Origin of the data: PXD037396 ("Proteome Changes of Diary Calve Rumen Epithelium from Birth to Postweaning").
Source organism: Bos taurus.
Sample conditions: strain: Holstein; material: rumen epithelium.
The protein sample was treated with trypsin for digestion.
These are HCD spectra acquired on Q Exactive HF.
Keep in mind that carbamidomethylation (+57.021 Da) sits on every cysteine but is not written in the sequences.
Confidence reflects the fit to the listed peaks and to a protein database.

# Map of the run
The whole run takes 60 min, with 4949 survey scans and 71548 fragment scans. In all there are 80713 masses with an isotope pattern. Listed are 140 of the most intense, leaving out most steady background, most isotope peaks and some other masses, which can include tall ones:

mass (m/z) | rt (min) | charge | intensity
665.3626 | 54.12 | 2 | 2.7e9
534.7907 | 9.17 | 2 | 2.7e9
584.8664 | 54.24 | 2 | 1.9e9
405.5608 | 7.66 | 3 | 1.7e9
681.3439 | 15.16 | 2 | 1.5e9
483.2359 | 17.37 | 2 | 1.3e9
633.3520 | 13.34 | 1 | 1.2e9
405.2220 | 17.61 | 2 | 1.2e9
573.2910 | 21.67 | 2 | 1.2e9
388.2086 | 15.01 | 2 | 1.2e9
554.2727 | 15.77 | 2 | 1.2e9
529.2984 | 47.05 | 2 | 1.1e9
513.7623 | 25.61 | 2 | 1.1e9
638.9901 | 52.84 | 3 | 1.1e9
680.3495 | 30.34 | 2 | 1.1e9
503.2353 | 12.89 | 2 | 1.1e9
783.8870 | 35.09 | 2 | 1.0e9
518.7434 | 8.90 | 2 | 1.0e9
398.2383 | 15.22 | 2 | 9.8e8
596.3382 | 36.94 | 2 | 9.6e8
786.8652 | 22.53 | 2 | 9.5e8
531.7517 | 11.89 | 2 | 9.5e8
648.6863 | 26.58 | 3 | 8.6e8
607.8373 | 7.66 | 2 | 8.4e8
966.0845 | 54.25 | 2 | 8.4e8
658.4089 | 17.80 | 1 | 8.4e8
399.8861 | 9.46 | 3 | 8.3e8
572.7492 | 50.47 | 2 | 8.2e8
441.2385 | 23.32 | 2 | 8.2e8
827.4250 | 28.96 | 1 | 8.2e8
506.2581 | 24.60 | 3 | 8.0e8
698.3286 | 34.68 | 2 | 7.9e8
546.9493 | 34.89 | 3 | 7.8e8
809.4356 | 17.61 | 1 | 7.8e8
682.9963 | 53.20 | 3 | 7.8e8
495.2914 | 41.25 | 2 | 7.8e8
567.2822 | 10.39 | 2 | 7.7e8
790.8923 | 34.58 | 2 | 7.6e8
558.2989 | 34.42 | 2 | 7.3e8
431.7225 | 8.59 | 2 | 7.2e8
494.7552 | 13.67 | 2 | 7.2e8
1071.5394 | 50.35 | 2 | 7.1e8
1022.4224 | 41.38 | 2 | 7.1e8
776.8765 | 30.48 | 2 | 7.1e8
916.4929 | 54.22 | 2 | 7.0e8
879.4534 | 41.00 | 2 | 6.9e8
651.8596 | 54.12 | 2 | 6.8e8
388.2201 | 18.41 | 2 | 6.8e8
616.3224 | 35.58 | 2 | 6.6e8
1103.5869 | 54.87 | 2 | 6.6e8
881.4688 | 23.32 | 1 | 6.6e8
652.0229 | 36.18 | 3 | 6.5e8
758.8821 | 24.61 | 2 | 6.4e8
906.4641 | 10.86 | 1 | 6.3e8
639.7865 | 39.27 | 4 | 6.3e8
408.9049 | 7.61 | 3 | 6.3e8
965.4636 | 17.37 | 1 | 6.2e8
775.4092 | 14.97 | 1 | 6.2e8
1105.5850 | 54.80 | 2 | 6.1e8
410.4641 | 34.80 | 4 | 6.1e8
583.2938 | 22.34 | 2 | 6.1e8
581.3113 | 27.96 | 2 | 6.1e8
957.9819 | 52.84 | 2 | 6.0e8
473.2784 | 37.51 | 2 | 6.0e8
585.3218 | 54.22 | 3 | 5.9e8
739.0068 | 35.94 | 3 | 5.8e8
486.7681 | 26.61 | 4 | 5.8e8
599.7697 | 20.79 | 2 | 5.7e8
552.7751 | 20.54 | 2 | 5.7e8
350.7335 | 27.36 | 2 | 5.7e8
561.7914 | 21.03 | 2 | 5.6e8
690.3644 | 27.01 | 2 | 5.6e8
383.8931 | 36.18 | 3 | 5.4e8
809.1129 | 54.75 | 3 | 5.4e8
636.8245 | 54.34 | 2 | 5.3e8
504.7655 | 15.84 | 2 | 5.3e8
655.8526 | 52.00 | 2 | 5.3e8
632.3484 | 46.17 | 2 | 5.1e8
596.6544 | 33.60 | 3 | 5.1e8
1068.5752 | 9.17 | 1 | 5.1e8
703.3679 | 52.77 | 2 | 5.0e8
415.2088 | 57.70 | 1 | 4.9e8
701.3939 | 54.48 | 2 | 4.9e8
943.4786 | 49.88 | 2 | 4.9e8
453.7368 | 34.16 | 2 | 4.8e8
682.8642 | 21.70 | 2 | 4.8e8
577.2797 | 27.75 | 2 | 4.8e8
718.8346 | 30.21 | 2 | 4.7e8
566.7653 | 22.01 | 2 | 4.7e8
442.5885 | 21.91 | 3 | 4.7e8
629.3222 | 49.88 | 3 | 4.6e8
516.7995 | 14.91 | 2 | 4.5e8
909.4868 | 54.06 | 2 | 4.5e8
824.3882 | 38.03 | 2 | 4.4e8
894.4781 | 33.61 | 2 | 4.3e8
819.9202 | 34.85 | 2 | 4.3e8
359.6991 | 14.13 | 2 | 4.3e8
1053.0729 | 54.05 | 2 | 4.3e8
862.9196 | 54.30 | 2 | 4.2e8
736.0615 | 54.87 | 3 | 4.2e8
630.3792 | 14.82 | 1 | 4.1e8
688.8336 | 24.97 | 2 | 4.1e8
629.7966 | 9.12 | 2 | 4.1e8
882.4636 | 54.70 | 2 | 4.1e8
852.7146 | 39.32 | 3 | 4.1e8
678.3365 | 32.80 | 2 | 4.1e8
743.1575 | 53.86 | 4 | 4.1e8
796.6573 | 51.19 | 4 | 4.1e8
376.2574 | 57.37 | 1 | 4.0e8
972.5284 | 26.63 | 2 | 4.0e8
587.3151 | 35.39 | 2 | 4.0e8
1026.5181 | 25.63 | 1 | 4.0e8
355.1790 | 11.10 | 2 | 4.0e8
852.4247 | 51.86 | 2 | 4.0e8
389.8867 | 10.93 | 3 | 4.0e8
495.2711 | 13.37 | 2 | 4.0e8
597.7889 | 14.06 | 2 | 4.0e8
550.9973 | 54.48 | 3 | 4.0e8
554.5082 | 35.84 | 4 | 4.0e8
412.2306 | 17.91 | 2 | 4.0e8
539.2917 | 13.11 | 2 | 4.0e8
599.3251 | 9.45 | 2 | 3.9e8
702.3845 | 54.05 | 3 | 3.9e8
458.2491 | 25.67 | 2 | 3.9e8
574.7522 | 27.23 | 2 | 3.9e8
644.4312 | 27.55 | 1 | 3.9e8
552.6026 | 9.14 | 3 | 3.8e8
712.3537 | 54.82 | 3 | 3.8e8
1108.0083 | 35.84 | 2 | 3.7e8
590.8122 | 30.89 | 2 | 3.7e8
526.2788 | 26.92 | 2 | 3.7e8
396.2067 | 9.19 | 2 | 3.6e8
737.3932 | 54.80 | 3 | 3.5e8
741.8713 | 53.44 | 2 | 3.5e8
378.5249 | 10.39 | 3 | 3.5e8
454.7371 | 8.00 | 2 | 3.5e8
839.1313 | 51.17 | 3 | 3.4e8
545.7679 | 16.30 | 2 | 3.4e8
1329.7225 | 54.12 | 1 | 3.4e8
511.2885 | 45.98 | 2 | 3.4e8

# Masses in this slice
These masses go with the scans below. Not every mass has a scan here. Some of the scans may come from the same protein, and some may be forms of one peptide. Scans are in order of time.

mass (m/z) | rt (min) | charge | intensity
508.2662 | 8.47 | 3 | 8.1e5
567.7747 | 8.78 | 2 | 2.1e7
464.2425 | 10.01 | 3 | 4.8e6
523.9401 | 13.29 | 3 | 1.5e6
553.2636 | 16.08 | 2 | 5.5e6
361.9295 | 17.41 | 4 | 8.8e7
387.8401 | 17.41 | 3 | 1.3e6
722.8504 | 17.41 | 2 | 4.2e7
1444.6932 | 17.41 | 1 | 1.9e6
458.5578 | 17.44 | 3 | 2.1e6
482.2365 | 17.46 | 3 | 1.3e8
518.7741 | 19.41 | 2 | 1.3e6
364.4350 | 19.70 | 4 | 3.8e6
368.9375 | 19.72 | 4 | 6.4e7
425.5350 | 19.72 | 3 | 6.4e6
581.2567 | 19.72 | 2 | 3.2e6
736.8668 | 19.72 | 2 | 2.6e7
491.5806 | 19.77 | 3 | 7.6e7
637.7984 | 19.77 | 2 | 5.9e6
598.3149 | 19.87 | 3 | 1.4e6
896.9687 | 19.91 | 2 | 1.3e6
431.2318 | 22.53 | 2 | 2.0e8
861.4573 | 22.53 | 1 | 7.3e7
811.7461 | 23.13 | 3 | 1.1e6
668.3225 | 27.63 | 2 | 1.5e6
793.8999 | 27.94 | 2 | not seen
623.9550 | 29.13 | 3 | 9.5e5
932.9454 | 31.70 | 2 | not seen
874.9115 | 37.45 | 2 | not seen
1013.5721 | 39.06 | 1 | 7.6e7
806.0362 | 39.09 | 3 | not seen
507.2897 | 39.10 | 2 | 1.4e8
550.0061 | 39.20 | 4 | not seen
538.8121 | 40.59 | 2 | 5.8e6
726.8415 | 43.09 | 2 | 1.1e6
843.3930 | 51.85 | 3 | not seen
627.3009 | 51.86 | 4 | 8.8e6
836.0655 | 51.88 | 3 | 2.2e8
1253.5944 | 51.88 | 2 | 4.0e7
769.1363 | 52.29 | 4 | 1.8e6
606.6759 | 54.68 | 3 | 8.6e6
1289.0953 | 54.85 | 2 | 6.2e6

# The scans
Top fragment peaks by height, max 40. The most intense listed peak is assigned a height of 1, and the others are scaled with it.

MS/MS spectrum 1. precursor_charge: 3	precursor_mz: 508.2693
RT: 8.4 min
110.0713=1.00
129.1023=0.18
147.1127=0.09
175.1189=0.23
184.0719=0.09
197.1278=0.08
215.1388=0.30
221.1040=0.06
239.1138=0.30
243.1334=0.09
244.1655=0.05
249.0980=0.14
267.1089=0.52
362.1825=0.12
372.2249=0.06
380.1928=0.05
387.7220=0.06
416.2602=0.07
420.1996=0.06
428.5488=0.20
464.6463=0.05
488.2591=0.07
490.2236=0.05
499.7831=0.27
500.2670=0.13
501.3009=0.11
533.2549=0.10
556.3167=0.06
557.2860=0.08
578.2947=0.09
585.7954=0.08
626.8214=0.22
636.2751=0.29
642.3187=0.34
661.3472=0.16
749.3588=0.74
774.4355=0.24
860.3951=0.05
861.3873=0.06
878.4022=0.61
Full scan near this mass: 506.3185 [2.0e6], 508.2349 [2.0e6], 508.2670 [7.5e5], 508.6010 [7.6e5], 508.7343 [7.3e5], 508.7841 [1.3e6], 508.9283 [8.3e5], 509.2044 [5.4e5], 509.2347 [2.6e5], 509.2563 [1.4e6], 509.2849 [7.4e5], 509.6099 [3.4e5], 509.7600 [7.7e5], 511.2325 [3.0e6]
Match: HGPLTADGTTAPEKK (prob. 60%)
From: Tenascin XB (TNXB, A0AAA9RSG2), if the peptide is right
Peak labels: imm. H (110.0713), y1-H2O (129.1023), y1 (147.1127), y7^2+ (387.7220), b5-H2O (488.2591), y4 (501.3009), b8 (749.3588), y7 (774.4355)

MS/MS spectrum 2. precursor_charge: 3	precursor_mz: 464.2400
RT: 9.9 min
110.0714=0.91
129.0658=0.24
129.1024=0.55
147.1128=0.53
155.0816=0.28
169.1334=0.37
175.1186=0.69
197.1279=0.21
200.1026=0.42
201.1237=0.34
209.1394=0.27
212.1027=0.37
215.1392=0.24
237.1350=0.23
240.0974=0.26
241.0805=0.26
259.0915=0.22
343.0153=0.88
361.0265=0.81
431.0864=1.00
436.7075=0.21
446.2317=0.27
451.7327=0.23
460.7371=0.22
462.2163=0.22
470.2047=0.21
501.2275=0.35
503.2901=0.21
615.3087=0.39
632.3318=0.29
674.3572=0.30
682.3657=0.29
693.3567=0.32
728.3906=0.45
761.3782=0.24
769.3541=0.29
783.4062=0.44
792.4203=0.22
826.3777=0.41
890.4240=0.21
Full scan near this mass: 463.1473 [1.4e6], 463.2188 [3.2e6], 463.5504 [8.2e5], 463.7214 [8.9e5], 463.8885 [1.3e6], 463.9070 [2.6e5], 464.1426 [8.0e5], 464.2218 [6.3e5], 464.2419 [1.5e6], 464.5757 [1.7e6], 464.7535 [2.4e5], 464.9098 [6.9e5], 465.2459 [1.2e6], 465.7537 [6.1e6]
Match: VEELHTHVEAAR (prob. 90%)
From: Nuclear mitotic apparatus protein 1 (NUMA1, A0ABI0P0E9)
Peak labels: imm. H (110.0714), y1 (175.1186), a2 (201.1237), y4 (446.2317), y8-H2O^2+ (451.7327), y8^2+ (460.7371), y6 (682.3657), y7 (783.4062)

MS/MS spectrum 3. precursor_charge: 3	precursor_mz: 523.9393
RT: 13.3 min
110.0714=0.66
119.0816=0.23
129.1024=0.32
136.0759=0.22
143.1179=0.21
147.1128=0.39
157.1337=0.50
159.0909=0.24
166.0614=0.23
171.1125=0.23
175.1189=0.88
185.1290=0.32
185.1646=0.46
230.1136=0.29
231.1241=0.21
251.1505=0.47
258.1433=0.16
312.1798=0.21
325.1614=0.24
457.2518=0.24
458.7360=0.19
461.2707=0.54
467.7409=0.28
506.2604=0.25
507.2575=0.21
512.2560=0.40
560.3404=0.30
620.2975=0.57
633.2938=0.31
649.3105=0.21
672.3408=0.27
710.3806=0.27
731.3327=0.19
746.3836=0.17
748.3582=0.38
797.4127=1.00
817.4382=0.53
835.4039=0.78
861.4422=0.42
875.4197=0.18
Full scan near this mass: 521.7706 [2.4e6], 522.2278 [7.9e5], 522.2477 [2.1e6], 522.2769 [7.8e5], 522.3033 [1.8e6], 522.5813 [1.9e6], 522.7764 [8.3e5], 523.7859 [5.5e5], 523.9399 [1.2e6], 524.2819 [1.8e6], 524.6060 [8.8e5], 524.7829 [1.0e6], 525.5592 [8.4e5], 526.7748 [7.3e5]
Match: KHPSSAECLVSVQK (prob. 60%)
From: Nuclear mitotic apparatus protein 1 (NUMA1, A0ABI0P0E9), if the peptide is right
Peak labels: imm. H (110.0714), y1-H2O (129.1024), y1 (147.1128), y2-NH3 (258.1433), y4 (461.2707), y5 (560.3404)

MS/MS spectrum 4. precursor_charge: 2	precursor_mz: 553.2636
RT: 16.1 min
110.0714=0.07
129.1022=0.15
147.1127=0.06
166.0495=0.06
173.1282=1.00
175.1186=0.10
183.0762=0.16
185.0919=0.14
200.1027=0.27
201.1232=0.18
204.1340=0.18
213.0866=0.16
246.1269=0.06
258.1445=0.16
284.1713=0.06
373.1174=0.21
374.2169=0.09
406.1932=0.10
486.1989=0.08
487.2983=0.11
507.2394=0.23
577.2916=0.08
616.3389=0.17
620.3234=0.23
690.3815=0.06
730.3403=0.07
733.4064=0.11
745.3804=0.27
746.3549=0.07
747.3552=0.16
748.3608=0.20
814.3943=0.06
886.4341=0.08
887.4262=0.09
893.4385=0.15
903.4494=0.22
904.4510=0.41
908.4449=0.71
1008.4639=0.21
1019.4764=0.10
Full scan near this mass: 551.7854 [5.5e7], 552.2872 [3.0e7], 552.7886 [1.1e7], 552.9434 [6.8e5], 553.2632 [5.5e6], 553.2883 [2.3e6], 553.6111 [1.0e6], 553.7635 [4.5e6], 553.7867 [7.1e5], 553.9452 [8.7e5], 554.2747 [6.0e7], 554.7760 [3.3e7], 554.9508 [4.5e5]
Match: PDCIITSDGK (prob. 99%)
From: Fatty acid-binding protein 5 (FABP5, P55052)
Peak labels: y1-H2O (129.1022), y1 (147.1127), a2 (185.0919), y2 (204.1340), b2 (213.0866), b3 (373.1174), y4 (406.1932), b4 (486.1989), y5 (507.2394), y6 (620.3234), y7 (733.4064), y8 (893.4385), y9 (1008.4639)

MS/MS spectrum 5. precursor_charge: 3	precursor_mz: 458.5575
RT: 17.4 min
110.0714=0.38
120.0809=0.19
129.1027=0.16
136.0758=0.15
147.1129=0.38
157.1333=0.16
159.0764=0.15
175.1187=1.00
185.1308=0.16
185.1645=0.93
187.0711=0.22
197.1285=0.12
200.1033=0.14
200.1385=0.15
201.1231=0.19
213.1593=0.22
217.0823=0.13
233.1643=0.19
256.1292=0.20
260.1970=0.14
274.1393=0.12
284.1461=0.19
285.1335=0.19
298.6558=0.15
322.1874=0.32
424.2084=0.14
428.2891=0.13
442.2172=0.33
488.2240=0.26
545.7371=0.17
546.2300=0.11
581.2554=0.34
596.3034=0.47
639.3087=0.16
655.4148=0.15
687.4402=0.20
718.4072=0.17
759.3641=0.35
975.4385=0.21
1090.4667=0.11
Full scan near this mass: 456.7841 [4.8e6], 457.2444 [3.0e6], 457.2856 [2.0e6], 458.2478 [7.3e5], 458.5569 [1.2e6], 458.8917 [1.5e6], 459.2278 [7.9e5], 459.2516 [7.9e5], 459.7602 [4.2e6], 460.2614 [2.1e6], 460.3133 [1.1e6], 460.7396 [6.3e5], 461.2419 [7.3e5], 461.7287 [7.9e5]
Match: VIADSEYHHFR (prob. 99%)
From: Galectin (LGALS7, A0A3Q1MTP5)
Peak labels: imm. H (110.0714), imm. F (120.0809), imm. Y (136.0758), AD-CO internal (159.0764), y1 (175.1187), a2 (185.1645), AD internal (187.0711), b2 (213.1593), SE internal (217.0823), HF internal (285.1335), y4^2+ (298.6558), y2 (322.1874), y3-NH3 (442.2172), y7^2+ (488.2240), y8^2+ (545.7371), y9^2+ (581.2554), y4 (596.3034), y5 (759.3641), y7 (975.4385), y8 (1090.4667)

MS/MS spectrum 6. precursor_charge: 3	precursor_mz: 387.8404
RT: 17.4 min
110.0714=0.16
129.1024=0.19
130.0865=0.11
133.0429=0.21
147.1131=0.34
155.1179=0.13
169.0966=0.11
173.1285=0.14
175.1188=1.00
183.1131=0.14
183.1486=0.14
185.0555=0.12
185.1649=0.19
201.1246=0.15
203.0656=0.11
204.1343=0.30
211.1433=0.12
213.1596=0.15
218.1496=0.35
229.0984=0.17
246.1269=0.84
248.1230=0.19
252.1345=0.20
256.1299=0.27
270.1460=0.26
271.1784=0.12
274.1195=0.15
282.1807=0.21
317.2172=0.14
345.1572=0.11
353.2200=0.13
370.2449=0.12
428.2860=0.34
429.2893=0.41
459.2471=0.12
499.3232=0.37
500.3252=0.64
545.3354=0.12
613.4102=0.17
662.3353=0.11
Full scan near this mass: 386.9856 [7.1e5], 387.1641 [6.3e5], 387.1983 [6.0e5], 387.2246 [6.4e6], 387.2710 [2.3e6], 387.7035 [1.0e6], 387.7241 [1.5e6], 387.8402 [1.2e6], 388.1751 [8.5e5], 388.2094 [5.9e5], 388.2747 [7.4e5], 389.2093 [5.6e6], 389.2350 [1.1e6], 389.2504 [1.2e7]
Match: DSEGRGSGDPGK (prob. 30%)
Peak labels: y1-H2O (129.1024), y1-NH3 (130.0865), y1 (147.1131), b2-H2O (185.0555), b2 (203.0656), y2 (204.1343)

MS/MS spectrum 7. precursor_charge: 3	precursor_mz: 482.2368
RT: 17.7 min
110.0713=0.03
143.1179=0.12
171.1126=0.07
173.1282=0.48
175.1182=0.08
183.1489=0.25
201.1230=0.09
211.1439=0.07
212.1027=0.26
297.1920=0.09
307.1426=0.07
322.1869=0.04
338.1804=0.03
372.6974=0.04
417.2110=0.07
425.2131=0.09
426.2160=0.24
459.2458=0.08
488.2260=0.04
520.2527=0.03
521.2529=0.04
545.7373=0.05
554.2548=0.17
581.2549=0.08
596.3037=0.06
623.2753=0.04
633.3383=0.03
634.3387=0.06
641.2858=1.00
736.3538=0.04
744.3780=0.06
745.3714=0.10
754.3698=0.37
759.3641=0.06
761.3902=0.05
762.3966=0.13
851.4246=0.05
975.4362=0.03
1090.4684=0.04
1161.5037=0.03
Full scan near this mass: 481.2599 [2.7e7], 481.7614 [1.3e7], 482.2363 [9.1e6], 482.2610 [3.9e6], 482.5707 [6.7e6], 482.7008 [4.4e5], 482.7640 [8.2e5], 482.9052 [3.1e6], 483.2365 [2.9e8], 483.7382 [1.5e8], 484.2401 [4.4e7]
Relative to scan 5, the neutral mass is about 71.04 Da heavier. The two peak together, so the shorter may have broken off the longer in the ion source. Recurring here: scan 5's y2, y4, y5, y7, y7^2+, y8, y8^2+ and y9^2+.
Match: AVIADSEYHHFR (prob. 99%)
From: Galectin (LGALS7, A0A3Q1MTP5)
Peak labels: imm. H (110.0713), a2 (143.1179), b2 (171.1126), y1 (175.1182), y2 (322.1869), y3 (459.2458), y7^2+ (488.2260), y8^2+ (545.7373), y9^2+ (581.2549), y4 (596.3037), y5 (759.3641), y7 (975.4362), y8 (1090.4684), y9 (1161.5037)
Likely interfering peptide: GGPLSESYR [z=2] - b3 (212.1027), y2 (338.1804), y3 (425.2131), y4 (554.2548), y5 (641.2858), y6 (754.3698), y7 (851.4246)

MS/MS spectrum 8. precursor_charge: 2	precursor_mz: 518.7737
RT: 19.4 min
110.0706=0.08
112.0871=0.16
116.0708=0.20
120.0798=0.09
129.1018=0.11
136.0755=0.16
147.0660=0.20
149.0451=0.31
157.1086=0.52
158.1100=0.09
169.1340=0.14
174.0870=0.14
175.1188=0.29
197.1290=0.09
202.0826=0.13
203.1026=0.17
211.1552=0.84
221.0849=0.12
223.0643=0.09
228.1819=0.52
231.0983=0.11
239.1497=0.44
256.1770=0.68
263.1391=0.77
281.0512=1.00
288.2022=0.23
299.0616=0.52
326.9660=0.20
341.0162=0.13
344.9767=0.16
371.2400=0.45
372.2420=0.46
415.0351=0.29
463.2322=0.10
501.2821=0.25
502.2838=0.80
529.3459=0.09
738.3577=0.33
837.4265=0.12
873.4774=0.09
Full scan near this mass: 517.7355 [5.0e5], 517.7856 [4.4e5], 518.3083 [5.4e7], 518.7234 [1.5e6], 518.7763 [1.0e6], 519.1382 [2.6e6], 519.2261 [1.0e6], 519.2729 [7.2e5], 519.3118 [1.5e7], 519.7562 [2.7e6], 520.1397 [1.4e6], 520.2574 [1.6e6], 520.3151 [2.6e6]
Match: YSQELAAVR (prob. 90%)
From: Nuclear mitotic apparatus protein 1 (NUMA1, A0ABI0P0E9)
Peak labels: imm. R-NH3 (112.0871), imm. Y (136.0755), y1-H2O (157.1086), y1-H2O isotope (158.1100), y1 (175.1188), y2-H2O (256.1770), y5 (529.3459), y8 (873.4774)

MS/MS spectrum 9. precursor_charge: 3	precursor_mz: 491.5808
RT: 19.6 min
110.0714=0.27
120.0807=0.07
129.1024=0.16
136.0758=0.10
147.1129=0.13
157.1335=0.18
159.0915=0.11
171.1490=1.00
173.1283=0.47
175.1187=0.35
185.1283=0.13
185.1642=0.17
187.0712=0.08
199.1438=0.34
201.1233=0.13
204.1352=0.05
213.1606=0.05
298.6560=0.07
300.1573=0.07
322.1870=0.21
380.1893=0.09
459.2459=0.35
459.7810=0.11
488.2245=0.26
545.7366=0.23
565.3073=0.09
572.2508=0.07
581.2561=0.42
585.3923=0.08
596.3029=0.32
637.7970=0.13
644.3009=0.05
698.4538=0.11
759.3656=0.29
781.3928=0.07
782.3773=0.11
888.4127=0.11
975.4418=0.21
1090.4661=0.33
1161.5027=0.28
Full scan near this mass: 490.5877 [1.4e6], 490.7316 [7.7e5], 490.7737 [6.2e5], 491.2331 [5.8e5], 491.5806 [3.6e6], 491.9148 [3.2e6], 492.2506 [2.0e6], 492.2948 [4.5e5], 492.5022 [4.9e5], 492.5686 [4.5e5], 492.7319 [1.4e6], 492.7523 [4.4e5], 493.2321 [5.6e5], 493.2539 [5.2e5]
Relative to scan 5, this peptide measures about 99.07 Da heavier. The peaks in common include that scan's y4, y4^2+, y5, y7, y7^2+, y8, y8^2+ and y9^2+.
Match: VVIADSEYHHFR (prob. 99%)
From: a variant or close relative of Galectin (LGALS7, A0A3Q1MTP5)
Peak labels: imm. H (110.0714), imm. F (120.0807), imm. Y (136.0758), IA-CO internal (157.1335), a2 (171.1490), y1 (175.1187), IA internal (185.1283), VI-CO internal (185.1642), AD internal (187.0712), b2 (199.1438), VI internal (213.1606), y4^2+ (298.6560), IAD internal (300.1573), y2 (322.1870), y5^2+ (380.1893), y3 (459.2459), y7^2+ (488.2245), y8^2+ (545.7366), y9-H2O^2+ (572.2508), y9^2+ (581.2561), y4 (596.3029), y10^2+ (637.7970), y5 (759.3656), y6 (888.4127), y7 (975.4418), y8 (1090.4661), y9 (1161.5027)

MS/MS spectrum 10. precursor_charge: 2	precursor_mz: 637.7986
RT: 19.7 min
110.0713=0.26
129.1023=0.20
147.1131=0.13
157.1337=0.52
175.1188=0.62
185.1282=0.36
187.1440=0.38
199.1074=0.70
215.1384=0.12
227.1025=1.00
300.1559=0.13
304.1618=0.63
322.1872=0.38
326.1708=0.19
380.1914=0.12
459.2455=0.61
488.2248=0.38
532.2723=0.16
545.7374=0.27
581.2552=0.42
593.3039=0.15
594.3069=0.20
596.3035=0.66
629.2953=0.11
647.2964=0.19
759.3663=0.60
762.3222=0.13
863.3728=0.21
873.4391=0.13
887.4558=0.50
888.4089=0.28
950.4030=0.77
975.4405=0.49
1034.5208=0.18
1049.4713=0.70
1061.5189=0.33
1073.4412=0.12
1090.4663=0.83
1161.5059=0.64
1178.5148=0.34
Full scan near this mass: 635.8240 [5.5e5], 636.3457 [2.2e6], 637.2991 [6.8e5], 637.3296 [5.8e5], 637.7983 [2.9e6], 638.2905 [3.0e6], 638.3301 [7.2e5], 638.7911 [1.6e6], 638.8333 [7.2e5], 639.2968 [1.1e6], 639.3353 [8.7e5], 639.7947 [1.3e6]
Compared with scan 5, the neutral mass is about 99.07 Da lighter. Shared peaks include scan 5's y2, y4, y5, y7, y7^2+, y8, y8^2+ and y9^2+.
Match: IADSEYHHFR (prob. 99%)
From: Galectin (LGALS7, A0A3Q1MTP5)
Peak labels: imm. H (110.0713), a2 (157.1337), y1 (175.1188), b2 (185.1282), b3 (300.1559), y2 (322.1872), y5^2+ (380.1914), y3 (459.2455), y7^2+ (488.2248), y8^2+ (545.7374), y9^2+ (581.2552), y4 (596.3035), y5 (759.3663), y6 (888.4089), y7 (975.4405), y8-NH3 (1073.4412), y8 (1090.4663), y9 (1161.5059)

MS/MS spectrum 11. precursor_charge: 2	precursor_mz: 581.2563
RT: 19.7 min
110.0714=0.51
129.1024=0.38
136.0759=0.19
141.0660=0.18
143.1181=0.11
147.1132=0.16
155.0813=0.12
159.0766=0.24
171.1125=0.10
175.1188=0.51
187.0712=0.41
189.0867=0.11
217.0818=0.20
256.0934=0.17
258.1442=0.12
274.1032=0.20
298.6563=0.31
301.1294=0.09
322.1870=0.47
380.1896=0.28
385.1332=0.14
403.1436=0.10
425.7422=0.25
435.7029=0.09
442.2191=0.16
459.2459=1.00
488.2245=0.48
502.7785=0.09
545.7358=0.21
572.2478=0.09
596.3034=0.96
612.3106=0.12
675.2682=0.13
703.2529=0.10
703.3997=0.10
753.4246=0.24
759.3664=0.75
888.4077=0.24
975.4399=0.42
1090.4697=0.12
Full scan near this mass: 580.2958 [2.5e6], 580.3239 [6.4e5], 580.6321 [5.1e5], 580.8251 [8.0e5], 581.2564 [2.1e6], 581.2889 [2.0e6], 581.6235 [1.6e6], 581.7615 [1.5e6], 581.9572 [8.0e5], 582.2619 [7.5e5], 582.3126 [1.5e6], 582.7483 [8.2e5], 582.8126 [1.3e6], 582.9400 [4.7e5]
Compared with scan 10, the neutral mass is about 113.08 Da lighter. The peaks in common include that scan's y4, y5, y5^2+, y6, y7, y7^2+, y8 and y8^2+. Shifted by that mass: scan 10's b3 to 187.0712 (b2 here).
Match: ADSEYHHFR (prob. 99%)
From: Galectin (LGALS7, A0A3Q1MTP5)
Peak labels: imm. H (110.0714), imm. Y (136.0759), a2 (159.0766), y1 (175.1188), b2 (187.0712), SE-CO internal (189.0867), SE internal (217.0818), b3-H2O (256.0934), b3 (274.1032), y4^2+ (298.6563), YH internal (301.1294), y2 (322.1870), y5^2+ (380.1896), b4-H2O (385.1332), b4 (403.1436), y6-H2O^2+ (435.7029), y3-NH3 (442.2191), y3 (459.2459), y7^2+ (488.2245), y8^2+ (545.7358), prec-H2O^2+ (572.2478), y4 (596.3034), y5 (759.3664), y6 (888.4077), y7 (975.4399), y8 (1090.4697)

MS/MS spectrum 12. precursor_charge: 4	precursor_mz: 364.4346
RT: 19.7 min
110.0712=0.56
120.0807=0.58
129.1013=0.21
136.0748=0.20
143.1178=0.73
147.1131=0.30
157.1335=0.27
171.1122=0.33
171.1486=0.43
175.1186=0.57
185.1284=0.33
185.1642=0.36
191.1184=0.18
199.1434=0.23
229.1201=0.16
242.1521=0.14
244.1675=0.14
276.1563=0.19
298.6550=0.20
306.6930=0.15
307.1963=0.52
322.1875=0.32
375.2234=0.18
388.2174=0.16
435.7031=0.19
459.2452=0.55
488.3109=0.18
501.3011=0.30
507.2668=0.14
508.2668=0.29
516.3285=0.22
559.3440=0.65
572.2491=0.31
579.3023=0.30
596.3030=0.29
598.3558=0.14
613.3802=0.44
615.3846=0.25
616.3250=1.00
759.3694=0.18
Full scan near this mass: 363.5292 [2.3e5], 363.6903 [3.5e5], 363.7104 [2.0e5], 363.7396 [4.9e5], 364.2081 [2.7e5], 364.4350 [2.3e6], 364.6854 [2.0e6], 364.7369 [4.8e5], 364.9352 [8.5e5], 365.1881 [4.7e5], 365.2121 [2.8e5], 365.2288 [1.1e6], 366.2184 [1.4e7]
Relative to scan 9, this peptide measures about 18.01 Da lighter. Shared peaks include that scan's b2, y1, y2, y3, y4, y4^2+ and y5. Moved by the same mass, divided by the ion's charge: that scan's y9^2+ to 572.2491.
Match: VVIADSE(-h2o)YHHFR (prob. 70%); alternatively VVIAD(-h2o)SEYHHFR (prob. 10%); alternatively VVIADS(-h2o)EYHHFR (prob. 10%)
Too few site-determining ions to place the modification firmly.
From: a variant or close relative of Galectin (LGALS7, A0A3Q1MTP5)
Peak labels (best match): imm. H (110.0712), imm. F (120.0807), imm. Y (136.0748), a2 (171.1486), y1 (175.1186), b2 (199.1434), y4^2+ (298.6550), y2 (322.1875), y6^2+ (435.7031), y3 (459.2452), y9^2+ (572.2491), y4 (596.3030), y5 (759.3694)

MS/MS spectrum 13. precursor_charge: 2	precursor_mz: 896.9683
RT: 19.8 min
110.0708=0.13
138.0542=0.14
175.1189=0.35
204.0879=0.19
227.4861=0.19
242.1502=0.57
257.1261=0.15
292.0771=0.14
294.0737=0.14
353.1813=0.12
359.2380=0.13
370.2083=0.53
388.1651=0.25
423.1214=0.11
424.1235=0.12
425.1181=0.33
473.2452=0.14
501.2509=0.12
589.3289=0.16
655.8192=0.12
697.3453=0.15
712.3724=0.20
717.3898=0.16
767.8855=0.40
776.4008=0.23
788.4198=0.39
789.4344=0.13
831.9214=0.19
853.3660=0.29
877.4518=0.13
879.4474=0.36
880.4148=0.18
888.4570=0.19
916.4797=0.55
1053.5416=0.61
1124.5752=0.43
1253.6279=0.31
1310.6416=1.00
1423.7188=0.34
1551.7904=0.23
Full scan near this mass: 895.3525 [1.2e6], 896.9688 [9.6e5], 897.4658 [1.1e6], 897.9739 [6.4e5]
Match: LQQLGEAHQAQTEALR (prob. 99%)
From: Nuclear mitotic apparatus protein 1 (NUMA1, A0ABI0P0E9)
Peak labels: imm. H (110.0708), y1 (175.1189), b2 (242.1502), QQ internal (257.1261), b3-NH3 (353.1813), y3 (359.2380), b3 (370.2083), y5 (589.3289), y12^2+ (655.8192), y13^2+ (712.3724), y6 (717.3898), y14-NH3^2+ (767.8855), y14^2+ (776.4008), y7 (788.4198), y15-NH3^2+ (831.9214), b8 (877.4518), prec-NH3^2+ (888.4570), y8 (916.4797), y9 (1053.5416), y10 (1124.5752), y11 (1253.6279), y12 (1310.6416), y13 (1423.7188), y14 (1551.7904)

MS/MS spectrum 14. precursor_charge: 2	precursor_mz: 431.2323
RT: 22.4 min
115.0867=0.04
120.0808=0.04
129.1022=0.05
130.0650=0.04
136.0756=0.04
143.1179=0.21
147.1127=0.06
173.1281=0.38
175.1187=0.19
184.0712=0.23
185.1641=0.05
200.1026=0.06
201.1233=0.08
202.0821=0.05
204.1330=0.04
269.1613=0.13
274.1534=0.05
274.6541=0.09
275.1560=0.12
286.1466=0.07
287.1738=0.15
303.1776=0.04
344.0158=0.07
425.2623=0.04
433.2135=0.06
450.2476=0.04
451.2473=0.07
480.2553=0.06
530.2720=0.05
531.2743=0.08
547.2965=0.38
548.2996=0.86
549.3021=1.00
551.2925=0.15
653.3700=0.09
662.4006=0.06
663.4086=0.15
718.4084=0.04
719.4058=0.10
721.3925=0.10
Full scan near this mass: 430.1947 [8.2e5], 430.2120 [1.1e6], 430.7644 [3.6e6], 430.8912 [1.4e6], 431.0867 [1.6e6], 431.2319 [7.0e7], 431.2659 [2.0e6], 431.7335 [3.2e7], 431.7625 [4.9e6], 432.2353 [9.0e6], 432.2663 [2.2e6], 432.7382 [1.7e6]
Match: GSGIPFQR (prob. 99%)
From: Galectin (LGALS7, A0A3Q1MTP5)
Peak labels: imm. F (120.0808), y1 (175.1187), b3-H2O (184.0712), b3 (202.0821), y4^2+ (274.1534), y2 (303.1776), y3 (450.2476), y4-NH3 (530.2720), y4 (547.2965)

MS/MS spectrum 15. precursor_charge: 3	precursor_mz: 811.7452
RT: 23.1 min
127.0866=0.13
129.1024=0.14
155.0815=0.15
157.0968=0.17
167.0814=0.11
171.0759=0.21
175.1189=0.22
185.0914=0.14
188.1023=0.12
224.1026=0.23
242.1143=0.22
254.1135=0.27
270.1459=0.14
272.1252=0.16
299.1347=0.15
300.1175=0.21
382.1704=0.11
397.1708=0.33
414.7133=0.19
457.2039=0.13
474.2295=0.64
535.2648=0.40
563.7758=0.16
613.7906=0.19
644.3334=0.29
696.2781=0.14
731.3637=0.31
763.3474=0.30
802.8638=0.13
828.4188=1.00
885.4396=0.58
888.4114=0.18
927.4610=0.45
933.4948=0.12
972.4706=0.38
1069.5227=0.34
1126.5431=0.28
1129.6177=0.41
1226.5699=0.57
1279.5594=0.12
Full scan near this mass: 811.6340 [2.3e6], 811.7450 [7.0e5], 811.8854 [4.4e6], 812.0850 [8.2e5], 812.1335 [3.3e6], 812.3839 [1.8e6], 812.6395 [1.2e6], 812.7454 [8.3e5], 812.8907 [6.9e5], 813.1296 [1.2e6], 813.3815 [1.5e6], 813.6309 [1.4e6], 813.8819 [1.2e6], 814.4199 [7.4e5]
Match: KCEVLCGQSNKPVTLTVEQSR (prob. 60%)
From: Transmembrane 9 superfamily member 4 (TM9SF4, A5D7E2), if the peptide is right
Peak labels: y1 (175.1189), y8 (933.4948), y10 (1129.6177)

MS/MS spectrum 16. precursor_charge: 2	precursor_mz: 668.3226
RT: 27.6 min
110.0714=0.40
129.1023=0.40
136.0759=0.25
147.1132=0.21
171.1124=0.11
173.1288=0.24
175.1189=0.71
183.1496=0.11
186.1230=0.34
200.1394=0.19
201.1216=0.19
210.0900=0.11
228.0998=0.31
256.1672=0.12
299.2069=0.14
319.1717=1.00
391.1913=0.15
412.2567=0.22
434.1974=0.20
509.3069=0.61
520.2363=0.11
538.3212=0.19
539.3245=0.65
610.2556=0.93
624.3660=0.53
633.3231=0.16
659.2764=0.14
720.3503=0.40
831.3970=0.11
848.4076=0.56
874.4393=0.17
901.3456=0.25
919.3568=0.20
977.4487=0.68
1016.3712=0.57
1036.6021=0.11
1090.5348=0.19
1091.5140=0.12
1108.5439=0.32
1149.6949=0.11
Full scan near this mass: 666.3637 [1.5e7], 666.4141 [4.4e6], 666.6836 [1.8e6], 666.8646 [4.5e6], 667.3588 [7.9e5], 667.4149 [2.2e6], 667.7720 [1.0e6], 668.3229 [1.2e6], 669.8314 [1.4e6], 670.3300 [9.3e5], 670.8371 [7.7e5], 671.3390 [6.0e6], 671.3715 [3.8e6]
Match: ASSLEQSLESER (prob. 99%)
From: Nuclear mitotic apparatus protein 1 (NUMA1, A0ABI0P0E9)
Peak labels: y1 (175.1189), b3-H2O (228.0998), y3 (391.1913), y4 (520.2363), y5 (633.3231), y6 (720.3503), y7 (848.4076), y8 (977.4487), y9 (1090.5348)

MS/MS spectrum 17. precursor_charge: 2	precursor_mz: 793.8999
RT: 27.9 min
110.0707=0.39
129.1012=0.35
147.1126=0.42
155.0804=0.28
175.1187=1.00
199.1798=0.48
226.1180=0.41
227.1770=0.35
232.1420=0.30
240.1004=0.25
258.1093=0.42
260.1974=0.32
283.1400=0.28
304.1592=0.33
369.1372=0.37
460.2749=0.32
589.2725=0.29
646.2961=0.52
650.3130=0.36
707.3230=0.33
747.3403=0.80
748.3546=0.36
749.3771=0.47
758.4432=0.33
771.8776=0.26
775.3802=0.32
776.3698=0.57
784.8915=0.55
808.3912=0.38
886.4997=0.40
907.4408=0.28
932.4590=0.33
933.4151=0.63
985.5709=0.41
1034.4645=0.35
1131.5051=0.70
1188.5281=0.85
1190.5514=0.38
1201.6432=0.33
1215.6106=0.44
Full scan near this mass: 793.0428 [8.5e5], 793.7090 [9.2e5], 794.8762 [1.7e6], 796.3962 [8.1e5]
Match: QEQSEVQAQVAELK (prob. 99%)
From: Nuclear mitotic apparatus protein 1 (NUMA1, A0ABI0P0E9)
Peak labels: y1-H2O (129.1012), y1 (147.1126), b2-H2O (240.1004), b2 (258.1093), y2 (260.1974), b3-NH3 (369.1372), y4 (460.2749), y7 (758.4432), prec-H2O^2+ (784.8915), y8 (886.4997), y9 (985.5709), y11 (1201.6432)

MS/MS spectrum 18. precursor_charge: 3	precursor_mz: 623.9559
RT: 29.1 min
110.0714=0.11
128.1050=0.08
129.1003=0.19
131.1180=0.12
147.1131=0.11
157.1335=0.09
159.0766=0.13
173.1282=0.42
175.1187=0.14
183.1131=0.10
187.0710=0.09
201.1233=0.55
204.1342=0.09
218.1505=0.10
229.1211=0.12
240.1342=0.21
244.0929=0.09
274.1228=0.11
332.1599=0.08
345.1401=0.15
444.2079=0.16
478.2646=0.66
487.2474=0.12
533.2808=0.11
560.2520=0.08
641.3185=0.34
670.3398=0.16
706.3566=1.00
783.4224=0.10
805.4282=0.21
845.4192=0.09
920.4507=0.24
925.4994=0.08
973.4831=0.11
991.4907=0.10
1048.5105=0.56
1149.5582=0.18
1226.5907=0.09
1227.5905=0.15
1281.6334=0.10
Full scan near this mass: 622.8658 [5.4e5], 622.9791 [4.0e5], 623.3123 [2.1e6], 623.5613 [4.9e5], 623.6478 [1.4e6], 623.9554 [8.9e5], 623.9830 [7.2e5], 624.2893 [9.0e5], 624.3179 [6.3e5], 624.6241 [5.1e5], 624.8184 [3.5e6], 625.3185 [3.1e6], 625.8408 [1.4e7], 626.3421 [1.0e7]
Match: LCGEEPGSDAALHFNPR (prob. 90%)
From: Galectin (LGALS7, A0A3Q1MTP5)
Peak labels: imm. H (110.0714), y1 (175.1187), b2 (274.1228), y4 (533.2808), y12^2+ (641.3185), y5 (670.3398), y6 (783.4224), y8 (925.4994), y12 (1281.6334)

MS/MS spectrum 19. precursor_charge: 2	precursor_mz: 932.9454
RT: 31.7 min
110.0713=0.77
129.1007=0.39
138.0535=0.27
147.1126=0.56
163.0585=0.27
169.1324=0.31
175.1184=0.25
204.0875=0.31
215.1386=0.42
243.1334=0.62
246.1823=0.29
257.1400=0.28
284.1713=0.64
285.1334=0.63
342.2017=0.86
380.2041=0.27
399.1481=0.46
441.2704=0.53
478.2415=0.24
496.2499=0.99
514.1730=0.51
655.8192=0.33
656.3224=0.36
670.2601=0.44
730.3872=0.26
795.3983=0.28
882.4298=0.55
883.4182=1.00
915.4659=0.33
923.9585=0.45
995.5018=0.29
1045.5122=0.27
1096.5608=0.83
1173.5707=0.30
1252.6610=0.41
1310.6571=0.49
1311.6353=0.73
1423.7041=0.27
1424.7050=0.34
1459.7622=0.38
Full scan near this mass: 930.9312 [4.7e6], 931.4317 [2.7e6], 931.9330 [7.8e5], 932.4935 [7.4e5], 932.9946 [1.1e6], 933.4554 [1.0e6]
Match: VPGDEDGVTISGLEPDHK (prob. 99%)
From: Tenascin XB (TNXB, A0AAA9RSG2)
Peak labels: imm. H (110.0713), y1-H2O (129.1007), y1 (147.1126), a2 (169.1324), TI internal (215.1386), y2 (284.1713), PGDE internal (399.1481), y4-H2O (478.2415), y4 (496.2499), PGDED internal (514.1730), b7 (670.2601), y7 (795.3983), y8 (882.4298), y17^2+ (883.4182), y10 (1096.5608), y12 (1252.6610)
Likely interfering peptide: EIVVIHQDQEALNEVK [z=2] - b2 (243.1334), y2 (246.1823), b3 (342.2017), b4 (441.2704), y9 (1045.5122), y10 (1173.5707)

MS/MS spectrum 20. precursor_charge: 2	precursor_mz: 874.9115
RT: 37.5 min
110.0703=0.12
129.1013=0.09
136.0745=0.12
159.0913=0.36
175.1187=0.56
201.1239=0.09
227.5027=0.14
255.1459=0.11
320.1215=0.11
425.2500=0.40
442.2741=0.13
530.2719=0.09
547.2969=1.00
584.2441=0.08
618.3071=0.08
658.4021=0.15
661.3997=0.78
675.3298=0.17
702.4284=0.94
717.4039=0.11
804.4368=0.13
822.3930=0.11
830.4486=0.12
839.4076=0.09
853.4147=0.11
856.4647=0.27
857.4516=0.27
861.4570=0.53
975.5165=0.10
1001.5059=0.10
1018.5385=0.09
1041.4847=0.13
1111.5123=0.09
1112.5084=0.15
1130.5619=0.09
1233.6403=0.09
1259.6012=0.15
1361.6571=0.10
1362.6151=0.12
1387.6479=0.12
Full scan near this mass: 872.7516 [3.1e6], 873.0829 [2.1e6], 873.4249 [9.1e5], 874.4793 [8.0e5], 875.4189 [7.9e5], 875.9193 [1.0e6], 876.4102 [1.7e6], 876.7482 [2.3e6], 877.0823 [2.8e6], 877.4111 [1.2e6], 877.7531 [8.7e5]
Match: GTWGAEER(cit)GSGIPFQR (prob. 40%)
From: Galectin (LGALS7, A0A3Q1MTP5), if the peptide is right
Peak labels: imm. W (159.0913), y1 (175.1187), y4-NH3 (530.2719), y4 (547.2969), b6-H2O (584.2441), y6 (717.4039), y7 (804.4368), y8 (861.4570), y9-NH3 (1001.5059), y9 (1018.5385), y10-NH3 (1130.5619), y11-NH3 (1259.6012), y13-NH3 (1387.6479)

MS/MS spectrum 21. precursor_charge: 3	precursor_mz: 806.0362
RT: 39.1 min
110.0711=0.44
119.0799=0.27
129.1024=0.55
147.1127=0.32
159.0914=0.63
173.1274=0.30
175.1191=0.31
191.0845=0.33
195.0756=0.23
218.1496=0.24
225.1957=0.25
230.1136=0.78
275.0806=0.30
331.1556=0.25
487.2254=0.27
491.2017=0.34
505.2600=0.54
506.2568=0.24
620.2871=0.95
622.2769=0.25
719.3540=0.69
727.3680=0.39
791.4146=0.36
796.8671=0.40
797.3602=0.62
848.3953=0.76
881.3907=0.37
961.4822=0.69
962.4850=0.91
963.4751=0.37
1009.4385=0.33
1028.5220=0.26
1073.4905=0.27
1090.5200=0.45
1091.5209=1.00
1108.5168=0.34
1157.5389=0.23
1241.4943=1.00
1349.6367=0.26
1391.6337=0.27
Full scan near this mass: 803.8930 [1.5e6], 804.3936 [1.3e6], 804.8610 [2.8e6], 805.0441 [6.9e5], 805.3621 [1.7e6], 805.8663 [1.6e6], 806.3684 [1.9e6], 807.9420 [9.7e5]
Match: TQTVCNFTDGALVQHQEWD(-h2o)GK (prob. 35%)
From: Fatty acid-binding protein 5 (FABP5, P55052), if the peptide is right
Peak labels: imm. H (110.0711), y1-H2O (129.1024), y1 (147.1127), imm. W (159.0914), b2 (230.1136), b3 (331.1556), y4 (487.2254), y15-NH3^2+ (848.3953), y7 (881.3907), y8 (1009.4385), y9-H2O (1090.5200), y9 (1108.5168), y12 (1349.6367)

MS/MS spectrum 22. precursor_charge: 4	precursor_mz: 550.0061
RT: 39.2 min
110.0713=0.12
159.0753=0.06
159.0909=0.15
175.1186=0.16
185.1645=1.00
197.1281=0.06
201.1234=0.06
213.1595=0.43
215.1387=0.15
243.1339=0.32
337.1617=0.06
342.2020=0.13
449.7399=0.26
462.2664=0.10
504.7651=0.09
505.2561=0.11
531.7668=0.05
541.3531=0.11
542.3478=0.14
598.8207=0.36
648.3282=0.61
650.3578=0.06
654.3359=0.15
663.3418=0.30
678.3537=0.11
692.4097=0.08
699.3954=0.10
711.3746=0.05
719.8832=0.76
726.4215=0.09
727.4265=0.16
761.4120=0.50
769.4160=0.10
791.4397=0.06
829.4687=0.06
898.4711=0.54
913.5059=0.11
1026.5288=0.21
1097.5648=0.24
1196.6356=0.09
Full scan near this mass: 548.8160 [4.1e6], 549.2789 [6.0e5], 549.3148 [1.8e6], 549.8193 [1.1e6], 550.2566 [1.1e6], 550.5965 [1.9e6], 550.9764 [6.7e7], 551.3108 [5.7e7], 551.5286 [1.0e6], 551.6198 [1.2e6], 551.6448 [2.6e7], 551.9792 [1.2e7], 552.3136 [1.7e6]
Match: unknown
Seems to contain ions of: LVLEVAQHLGESTVR [z=3] - y1 (175.1186), b2 (213.1595), y4 (462.2664), y6 (648.3282), y7 (761.4120), y8 (898.4711), y9 (1026.5288), y10 (1097.5648), y11 (1196.6356)

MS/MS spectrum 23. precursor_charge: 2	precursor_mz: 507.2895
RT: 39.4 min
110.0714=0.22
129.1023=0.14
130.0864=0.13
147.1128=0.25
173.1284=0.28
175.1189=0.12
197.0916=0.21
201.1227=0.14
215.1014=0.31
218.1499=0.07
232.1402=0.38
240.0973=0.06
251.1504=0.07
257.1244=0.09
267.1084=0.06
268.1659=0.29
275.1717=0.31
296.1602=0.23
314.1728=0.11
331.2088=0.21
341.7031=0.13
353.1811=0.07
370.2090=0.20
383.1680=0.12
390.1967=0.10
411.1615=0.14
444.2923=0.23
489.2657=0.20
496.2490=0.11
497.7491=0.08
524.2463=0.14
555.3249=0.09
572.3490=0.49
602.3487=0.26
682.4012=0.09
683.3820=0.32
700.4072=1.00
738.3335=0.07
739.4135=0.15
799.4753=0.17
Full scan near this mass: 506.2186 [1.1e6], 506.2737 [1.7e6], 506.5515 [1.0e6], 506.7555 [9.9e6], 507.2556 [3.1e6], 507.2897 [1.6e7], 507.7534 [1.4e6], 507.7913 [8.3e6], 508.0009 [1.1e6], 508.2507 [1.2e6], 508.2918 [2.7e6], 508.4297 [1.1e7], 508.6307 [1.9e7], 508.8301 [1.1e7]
Match: (ac)-ATVQQLVGR (prob. 99%)
From: Fatty acid-binding protein 5 (FABP5, P55052)
Peak labels: TV-CO internal (173.1284), y1 (175.1189), b2-H2O (197.0916), TV internal (201.1227), b2 (215.1014), y2 (232.1402), QQ internal (257.1244), b3-H2O (296.1602), b3 (314.1728), y3 (331.2088), QQL internal (370.2090), y4 (444.2923), y5-NH3 (555.3249), y5 (572.3490), b6 (683.3820), y6 (700.4072), y7 (799.4753)

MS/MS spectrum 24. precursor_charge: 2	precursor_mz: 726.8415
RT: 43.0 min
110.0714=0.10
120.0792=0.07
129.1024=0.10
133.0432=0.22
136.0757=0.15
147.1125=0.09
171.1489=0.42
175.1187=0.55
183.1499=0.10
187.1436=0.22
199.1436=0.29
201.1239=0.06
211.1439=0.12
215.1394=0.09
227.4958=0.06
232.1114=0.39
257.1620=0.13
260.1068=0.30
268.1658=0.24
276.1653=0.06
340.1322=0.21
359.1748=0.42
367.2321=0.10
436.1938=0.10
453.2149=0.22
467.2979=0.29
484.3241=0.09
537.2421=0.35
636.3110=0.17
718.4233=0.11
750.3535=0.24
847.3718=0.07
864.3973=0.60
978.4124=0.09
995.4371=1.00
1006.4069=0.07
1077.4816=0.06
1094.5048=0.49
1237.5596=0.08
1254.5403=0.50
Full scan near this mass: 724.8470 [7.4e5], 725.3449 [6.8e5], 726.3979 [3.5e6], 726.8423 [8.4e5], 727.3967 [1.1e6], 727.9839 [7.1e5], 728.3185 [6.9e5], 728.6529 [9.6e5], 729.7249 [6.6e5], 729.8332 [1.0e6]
Match: VVCVMNNVTCTR (prob. 99%)
From: Fatty acid-binding protein 5 (FABP5, P55052)
Peak labels: imm. C(cam) (133.0432), a2 (171.1489), y1 (175.1187), b2 (199.1436), VT internal (201.1239), VC-CO internal (232.1114), VC internal (260.1068), y2 (276.1653), b3 (359.1748), y3 (436.1938), y4 (537.2421), y5 (636.3110), y6 (750.3535), y7-NH3 (847.3718), y7 (864.3973), y8-NH3 (978.4124), y8 (995.4371), y9-NH3 (1077.4816), y9 (1094.5048), y10 (1254.5403)

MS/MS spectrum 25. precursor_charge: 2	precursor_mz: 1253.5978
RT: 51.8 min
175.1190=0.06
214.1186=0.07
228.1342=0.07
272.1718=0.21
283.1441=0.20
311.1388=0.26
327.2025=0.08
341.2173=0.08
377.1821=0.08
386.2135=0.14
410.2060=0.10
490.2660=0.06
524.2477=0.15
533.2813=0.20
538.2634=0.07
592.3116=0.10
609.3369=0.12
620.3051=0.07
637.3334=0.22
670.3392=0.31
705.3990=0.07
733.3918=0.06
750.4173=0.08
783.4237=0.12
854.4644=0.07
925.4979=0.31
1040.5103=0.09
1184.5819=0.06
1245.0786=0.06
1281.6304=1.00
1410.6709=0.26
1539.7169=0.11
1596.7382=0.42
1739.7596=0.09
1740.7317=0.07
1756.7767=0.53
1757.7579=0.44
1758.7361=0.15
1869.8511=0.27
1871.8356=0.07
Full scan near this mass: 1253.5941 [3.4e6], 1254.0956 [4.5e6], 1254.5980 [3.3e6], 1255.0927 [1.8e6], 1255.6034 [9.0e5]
Compared with scan 18, this peptide measures about 636.34 Da heavier. The peaks in common include scan 18's y1, y4, y5, y6, y8 and y12.
Match: FYVNLLCGEEPGSDAALHFNPR (prob. 99%)
From: Galectin (LGALS7, A0A3Q1MTP5)
Peak labels: y1 (175.1190), VN internal (214.1186), NL internal (228.1342), y2 (272.1718), a2 (283.1441), b2 (311.1388), VNL internal (327.2025), NLL internal (341.2173), YVN internal (377.1821), y3 (386.2135), b3 (410.2060), YVNL internal (490.2660), b4 (524.2477), y4 (533.2813), a5 (609.3369), b5-NH3 (620.3051), b5 (637.3334), y5 (670.3392), b6-NH3 (733.3918), b6 (750.4173), y6 (783.4237), y7 (854.4644), y8 (925.4979), y11 (1184.5819), prec-NH3^2+ (1245.0786), y12 (1281.6304), y13 (1410.6709), y14 (1539.7169), y15 (1596.7382), y16 (1756.7767), y17 (1869.8511)

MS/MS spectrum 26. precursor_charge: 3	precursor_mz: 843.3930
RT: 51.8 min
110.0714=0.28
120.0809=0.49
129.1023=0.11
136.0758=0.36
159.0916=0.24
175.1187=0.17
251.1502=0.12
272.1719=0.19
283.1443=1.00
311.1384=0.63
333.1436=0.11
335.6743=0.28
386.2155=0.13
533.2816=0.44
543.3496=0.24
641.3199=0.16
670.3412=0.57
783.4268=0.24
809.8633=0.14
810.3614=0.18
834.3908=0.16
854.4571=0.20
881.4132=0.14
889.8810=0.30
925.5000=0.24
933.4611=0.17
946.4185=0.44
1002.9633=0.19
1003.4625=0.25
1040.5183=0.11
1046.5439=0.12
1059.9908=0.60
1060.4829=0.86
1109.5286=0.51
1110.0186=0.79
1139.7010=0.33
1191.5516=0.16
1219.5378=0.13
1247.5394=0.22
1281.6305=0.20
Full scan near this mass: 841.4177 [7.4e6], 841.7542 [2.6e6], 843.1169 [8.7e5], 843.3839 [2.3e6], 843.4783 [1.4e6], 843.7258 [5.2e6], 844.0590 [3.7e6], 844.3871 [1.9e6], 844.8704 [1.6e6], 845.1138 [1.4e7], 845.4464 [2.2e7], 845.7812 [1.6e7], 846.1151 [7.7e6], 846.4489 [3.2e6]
Against scan 25, the neutral mass is about 21.98 Da heavier. Recurring here: that scan's y2, y3, y4, y5, y6, y7, y8 and y12.
Match: FYVNLLCGEEPGSDAALHFNPR and a sodium ion in place of a proton (+21.982 Da), position not fixed by the fragments (prob. 90%)
From: Galectin (LGALS7, A0A3Q1MTP5)
Peak labels: imm. H (110.0714), imm. F (120.0809), imm. Y (136.0758), y1 (175.1187), LH internal (251.1502), y2 (272.1719), a2 (283.1443), b2 (311.1384), y5^2+ (335.6743), y3 (386.2155), y4 (533.2816), y12^2+ (641.3199), y5 (670.3412), y6 (783.4268), y15^2+ (809.8633), y15^2+ isotope (810.3614), y7 (854.4571), y16^2+ (889.8810), y8 (925.5000), y17^2+ (946.4185), y18^2+ (1002.9633), y18^2+ isotope (1003.4625), y9 (1040.5183), y19^2+ (1059.9908), y20^2+ (1109.5286), a10 (1219.5378), b10 (1247.5394), y12 (1281.6305)

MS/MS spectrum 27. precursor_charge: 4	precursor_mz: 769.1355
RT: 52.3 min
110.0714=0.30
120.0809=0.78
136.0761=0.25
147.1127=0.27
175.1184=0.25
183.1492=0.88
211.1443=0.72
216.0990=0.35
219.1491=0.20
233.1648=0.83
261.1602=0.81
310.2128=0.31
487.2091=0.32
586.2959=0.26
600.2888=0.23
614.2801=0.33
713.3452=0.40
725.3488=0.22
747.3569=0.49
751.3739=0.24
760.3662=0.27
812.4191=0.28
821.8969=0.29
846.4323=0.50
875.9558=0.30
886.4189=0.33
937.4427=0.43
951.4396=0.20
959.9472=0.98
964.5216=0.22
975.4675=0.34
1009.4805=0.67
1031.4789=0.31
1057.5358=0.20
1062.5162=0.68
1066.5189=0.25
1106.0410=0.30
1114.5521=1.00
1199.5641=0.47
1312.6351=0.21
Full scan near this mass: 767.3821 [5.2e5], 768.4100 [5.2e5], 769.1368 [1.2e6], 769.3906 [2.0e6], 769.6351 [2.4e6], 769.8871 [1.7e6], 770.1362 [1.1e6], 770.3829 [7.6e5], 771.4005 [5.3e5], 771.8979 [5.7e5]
Match: IFVGDSQVPIVFENTDLHSYVVMNHGR (prob. 99%)
From: Nidogen-1 (NID1, A6QNS6)
Peak labels: imm. H (110.0714), imm. F (120.0809), imm. Y (136.0761), y1 (175.1184), PI-CO internal (183.1492), PI internal (211.1443), SQ internal (216.0990), a2 (233.1648), b2 (261.1602), VPI internal (310.2128), y10^2+ (600.2888), y5 (614.2801), y6 (713.3452), b7 (747.3569), y7 (812.4191), y14^2+ (821.8969), b8 (846.4323), y15^2+ (886.4189), y16-NH3^2+ (951.4396), y16^2+ (959.9472), y8 (975.4675), y17^2+ (1009.4805), y9 (1062.5162), y19-NH3^2+ (1106.0410), y19^2+ (1114.5521), y10 (1199.5641), y11 (1312.6351)

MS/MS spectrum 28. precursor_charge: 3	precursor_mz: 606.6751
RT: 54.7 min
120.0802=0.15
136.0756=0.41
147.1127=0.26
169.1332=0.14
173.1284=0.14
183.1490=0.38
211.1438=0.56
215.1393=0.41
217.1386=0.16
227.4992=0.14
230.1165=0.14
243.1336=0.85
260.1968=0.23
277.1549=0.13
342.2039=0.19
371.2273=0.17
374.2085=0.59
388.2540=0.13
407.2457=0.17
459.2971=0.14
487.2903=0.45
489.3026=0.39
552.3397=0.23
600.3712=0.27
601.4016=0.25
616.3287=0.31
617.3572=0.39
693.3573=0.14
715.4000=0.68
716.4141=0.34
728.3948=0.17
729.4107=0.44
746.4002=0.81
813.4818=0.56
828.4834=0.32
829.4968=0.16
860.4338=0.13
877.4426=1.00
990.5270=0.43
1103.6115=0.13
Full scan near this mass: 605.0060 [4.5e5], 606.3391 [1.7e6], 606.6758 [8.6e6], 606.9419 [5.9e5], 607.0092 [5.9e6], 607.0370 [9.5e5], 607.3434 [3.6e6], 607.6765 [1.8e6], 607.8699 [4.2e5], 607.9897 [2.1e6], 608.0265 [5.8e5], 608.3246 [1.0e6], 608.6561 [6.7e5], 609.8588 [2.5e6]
Match: IEVPLYLLMEQTQLK (prob. 99%)
From: Heat shock protein 105 kDa (HSPH1, Q0IIM3)
Peak labels: imm. Y (136.0756), y1 (147.1127), PL-CO internal (183.1490), PL internal (211.1438), a2 (215.1393), b2 (243.1336), y2 (260.1968), LY internal (277.1549), b3 (342.2039), y3-NH3 (371.2273), PLY internal (374.2085), y3 (388.2540), PLYL internal (487.2903), y4 (489.3026), b5 (552.3397), PLYLL internal (600.3712), y5 (617.3572), b6 (715.4000), y6-H2O (728.3948), y6 (746.4002), b7 (828.4834), y7 (877.4426), y8 (990.5270), y9 (1103.6115)

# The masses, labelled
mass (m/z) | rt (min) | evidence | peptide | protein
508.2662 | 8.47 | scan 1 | HGPLTADGTTAPEKK (uncertain) | TNXB, if the peptide is right
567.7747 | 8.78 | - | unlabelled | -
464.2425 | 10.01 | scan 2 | VEELHTHVEAAR | NUMA1
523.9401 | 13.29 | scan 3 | KHPSSAECLVSVQK (uncertain) | NUMA1, if the peptide is right
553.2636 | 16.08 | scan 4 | PDCIITSDGK | FABP5
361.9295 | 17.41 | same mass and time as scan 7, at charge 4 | AVIADSEYHHFR | LGALS7
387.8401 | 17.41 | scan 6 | DSEGRGSGDPGK (only a guess) | -
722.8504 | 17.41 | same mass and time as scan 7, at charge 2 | AVIADSEYHHFR | LGALS7
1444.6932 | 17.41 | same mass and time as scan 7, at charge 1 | AVIADSEYHHFR | LGALS7
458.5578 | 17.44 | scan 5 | VIADSEYHHFR | LGALS7
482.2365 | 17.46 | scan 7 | AVIADSEYHHFR | LGALS7
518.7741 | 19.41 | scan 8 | YSQELAAVR | NUMA1
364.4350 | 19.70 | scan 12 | VVIADSE(-h2o)YHHFR (site uncertain) | a variant or close relative of LGALS7
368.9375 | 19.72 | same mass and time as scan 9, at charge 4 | VVIADSEYHHFR | a variant or close relative of LGALS7
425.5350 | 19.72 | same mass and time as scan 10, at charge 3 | IADSEYHHFR | LGALS7
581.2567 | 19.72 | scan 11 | ADSEYHHFR | LGALS7
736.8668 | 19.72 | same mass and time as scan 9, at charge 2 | VVIADSEYHHFR | a variant or close relative of LGALS7
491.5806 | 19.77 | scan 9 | VVIADSEYHHFR | a variant or close relative of LGALS7
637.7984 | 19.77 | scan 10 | IADSEYHHFR | LGALS7
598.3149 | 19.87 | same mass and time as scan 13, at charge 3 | LQQLGEAHQAQTEALR | NUMA1
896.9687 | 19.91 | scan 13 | LQQLGEAHQAQTEALR | NUMA1
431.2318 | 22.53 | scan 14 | GSGIPFQR | LGALS7
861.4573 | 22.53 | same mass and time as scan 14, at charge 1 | GSGIPFQR | LGALS7
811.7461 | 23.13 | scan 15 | KCEVLCGQSNKPVTLTVEQSR (uncertain) | TM9SF4, if the peptide is right
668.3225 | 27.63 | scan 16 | ASSLEQSLESER | NUMA1
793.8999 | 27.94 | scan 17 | QEQSEVQAQVAELK | NUMA1
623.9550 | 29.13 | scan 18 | LCGEEPGSDAALHFNPR | LGALS7
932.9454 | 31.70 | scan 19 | VPGDEDGVTISGLEPDHK | TNXB
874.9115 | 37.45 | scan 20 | GTWGAEER(cit)GSGIPFQR (only a guess) | LGALS7, if the peptide is right
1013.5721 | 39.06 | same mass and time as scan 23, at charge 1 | (ac)-ATVQQLVGR | FABP5
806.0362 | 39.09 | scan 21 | TQTVCNFTDGALVQHQEWD(-h2o)GK (only a guess) | FABP5, if the peptide is right
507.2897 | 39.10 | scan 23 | (ac)-ATVQQLVGR | FABP5
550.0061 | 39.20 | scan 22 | unlabelled | -
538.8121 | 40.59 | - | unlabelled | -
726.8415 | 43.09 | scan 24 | VVCVMNNVTCTR | FABP5
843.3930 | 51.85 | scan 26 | FYVNLLCGEEPGSDAALHFNPR + a sodium ion in place of a proton (+21.982 Da) (site open) | LGALS7
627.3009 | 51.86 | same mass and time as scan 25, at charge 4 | FYVNLLCGEEPGSDAALHFNPR | LGALS7
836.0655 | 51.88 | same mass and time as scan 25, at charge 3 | FYVNLLCGEEPGSDAALHFNPR | LGALS7
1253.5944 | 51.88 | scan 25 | FYVNLLCGEEPGSDAALHFNPR | LGALS7
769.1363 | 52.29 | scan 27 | IFVGDSQVPIVFENTDLHSYVVMNHGR | NID1
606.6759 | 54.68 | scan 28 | IEVPLYLLMEQTQLK | HSPH1
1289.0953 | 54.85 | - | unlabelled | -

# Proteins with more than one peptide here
- Scans 2, 8, 13, 16 and 17: 5 peptides of Nuclear mitotic apparatus protein 1 (NUMA1, A0ABI0P0E9). These scans cover residues 651-676, 770-785, 1142-1153 and 1475-1483 of its 2114 residues. Scan 3 may belong here too.
- Scans 4, 23 and 24: 3 peptides of Fatty acid-binding protein 5 (FABP5, P55052). These scans cover residues 2-10, 41-50 and 118-129 of its 135 residues. Scan 21 may belong here too.
- Scans 5, 7, 9, 10, 11, 12, 14, 18, 25 and 26: 8 peptides of Galectin (LGALS7, A0A3Q1MTP5) or of its close relatives. Scan 20 may belong here too.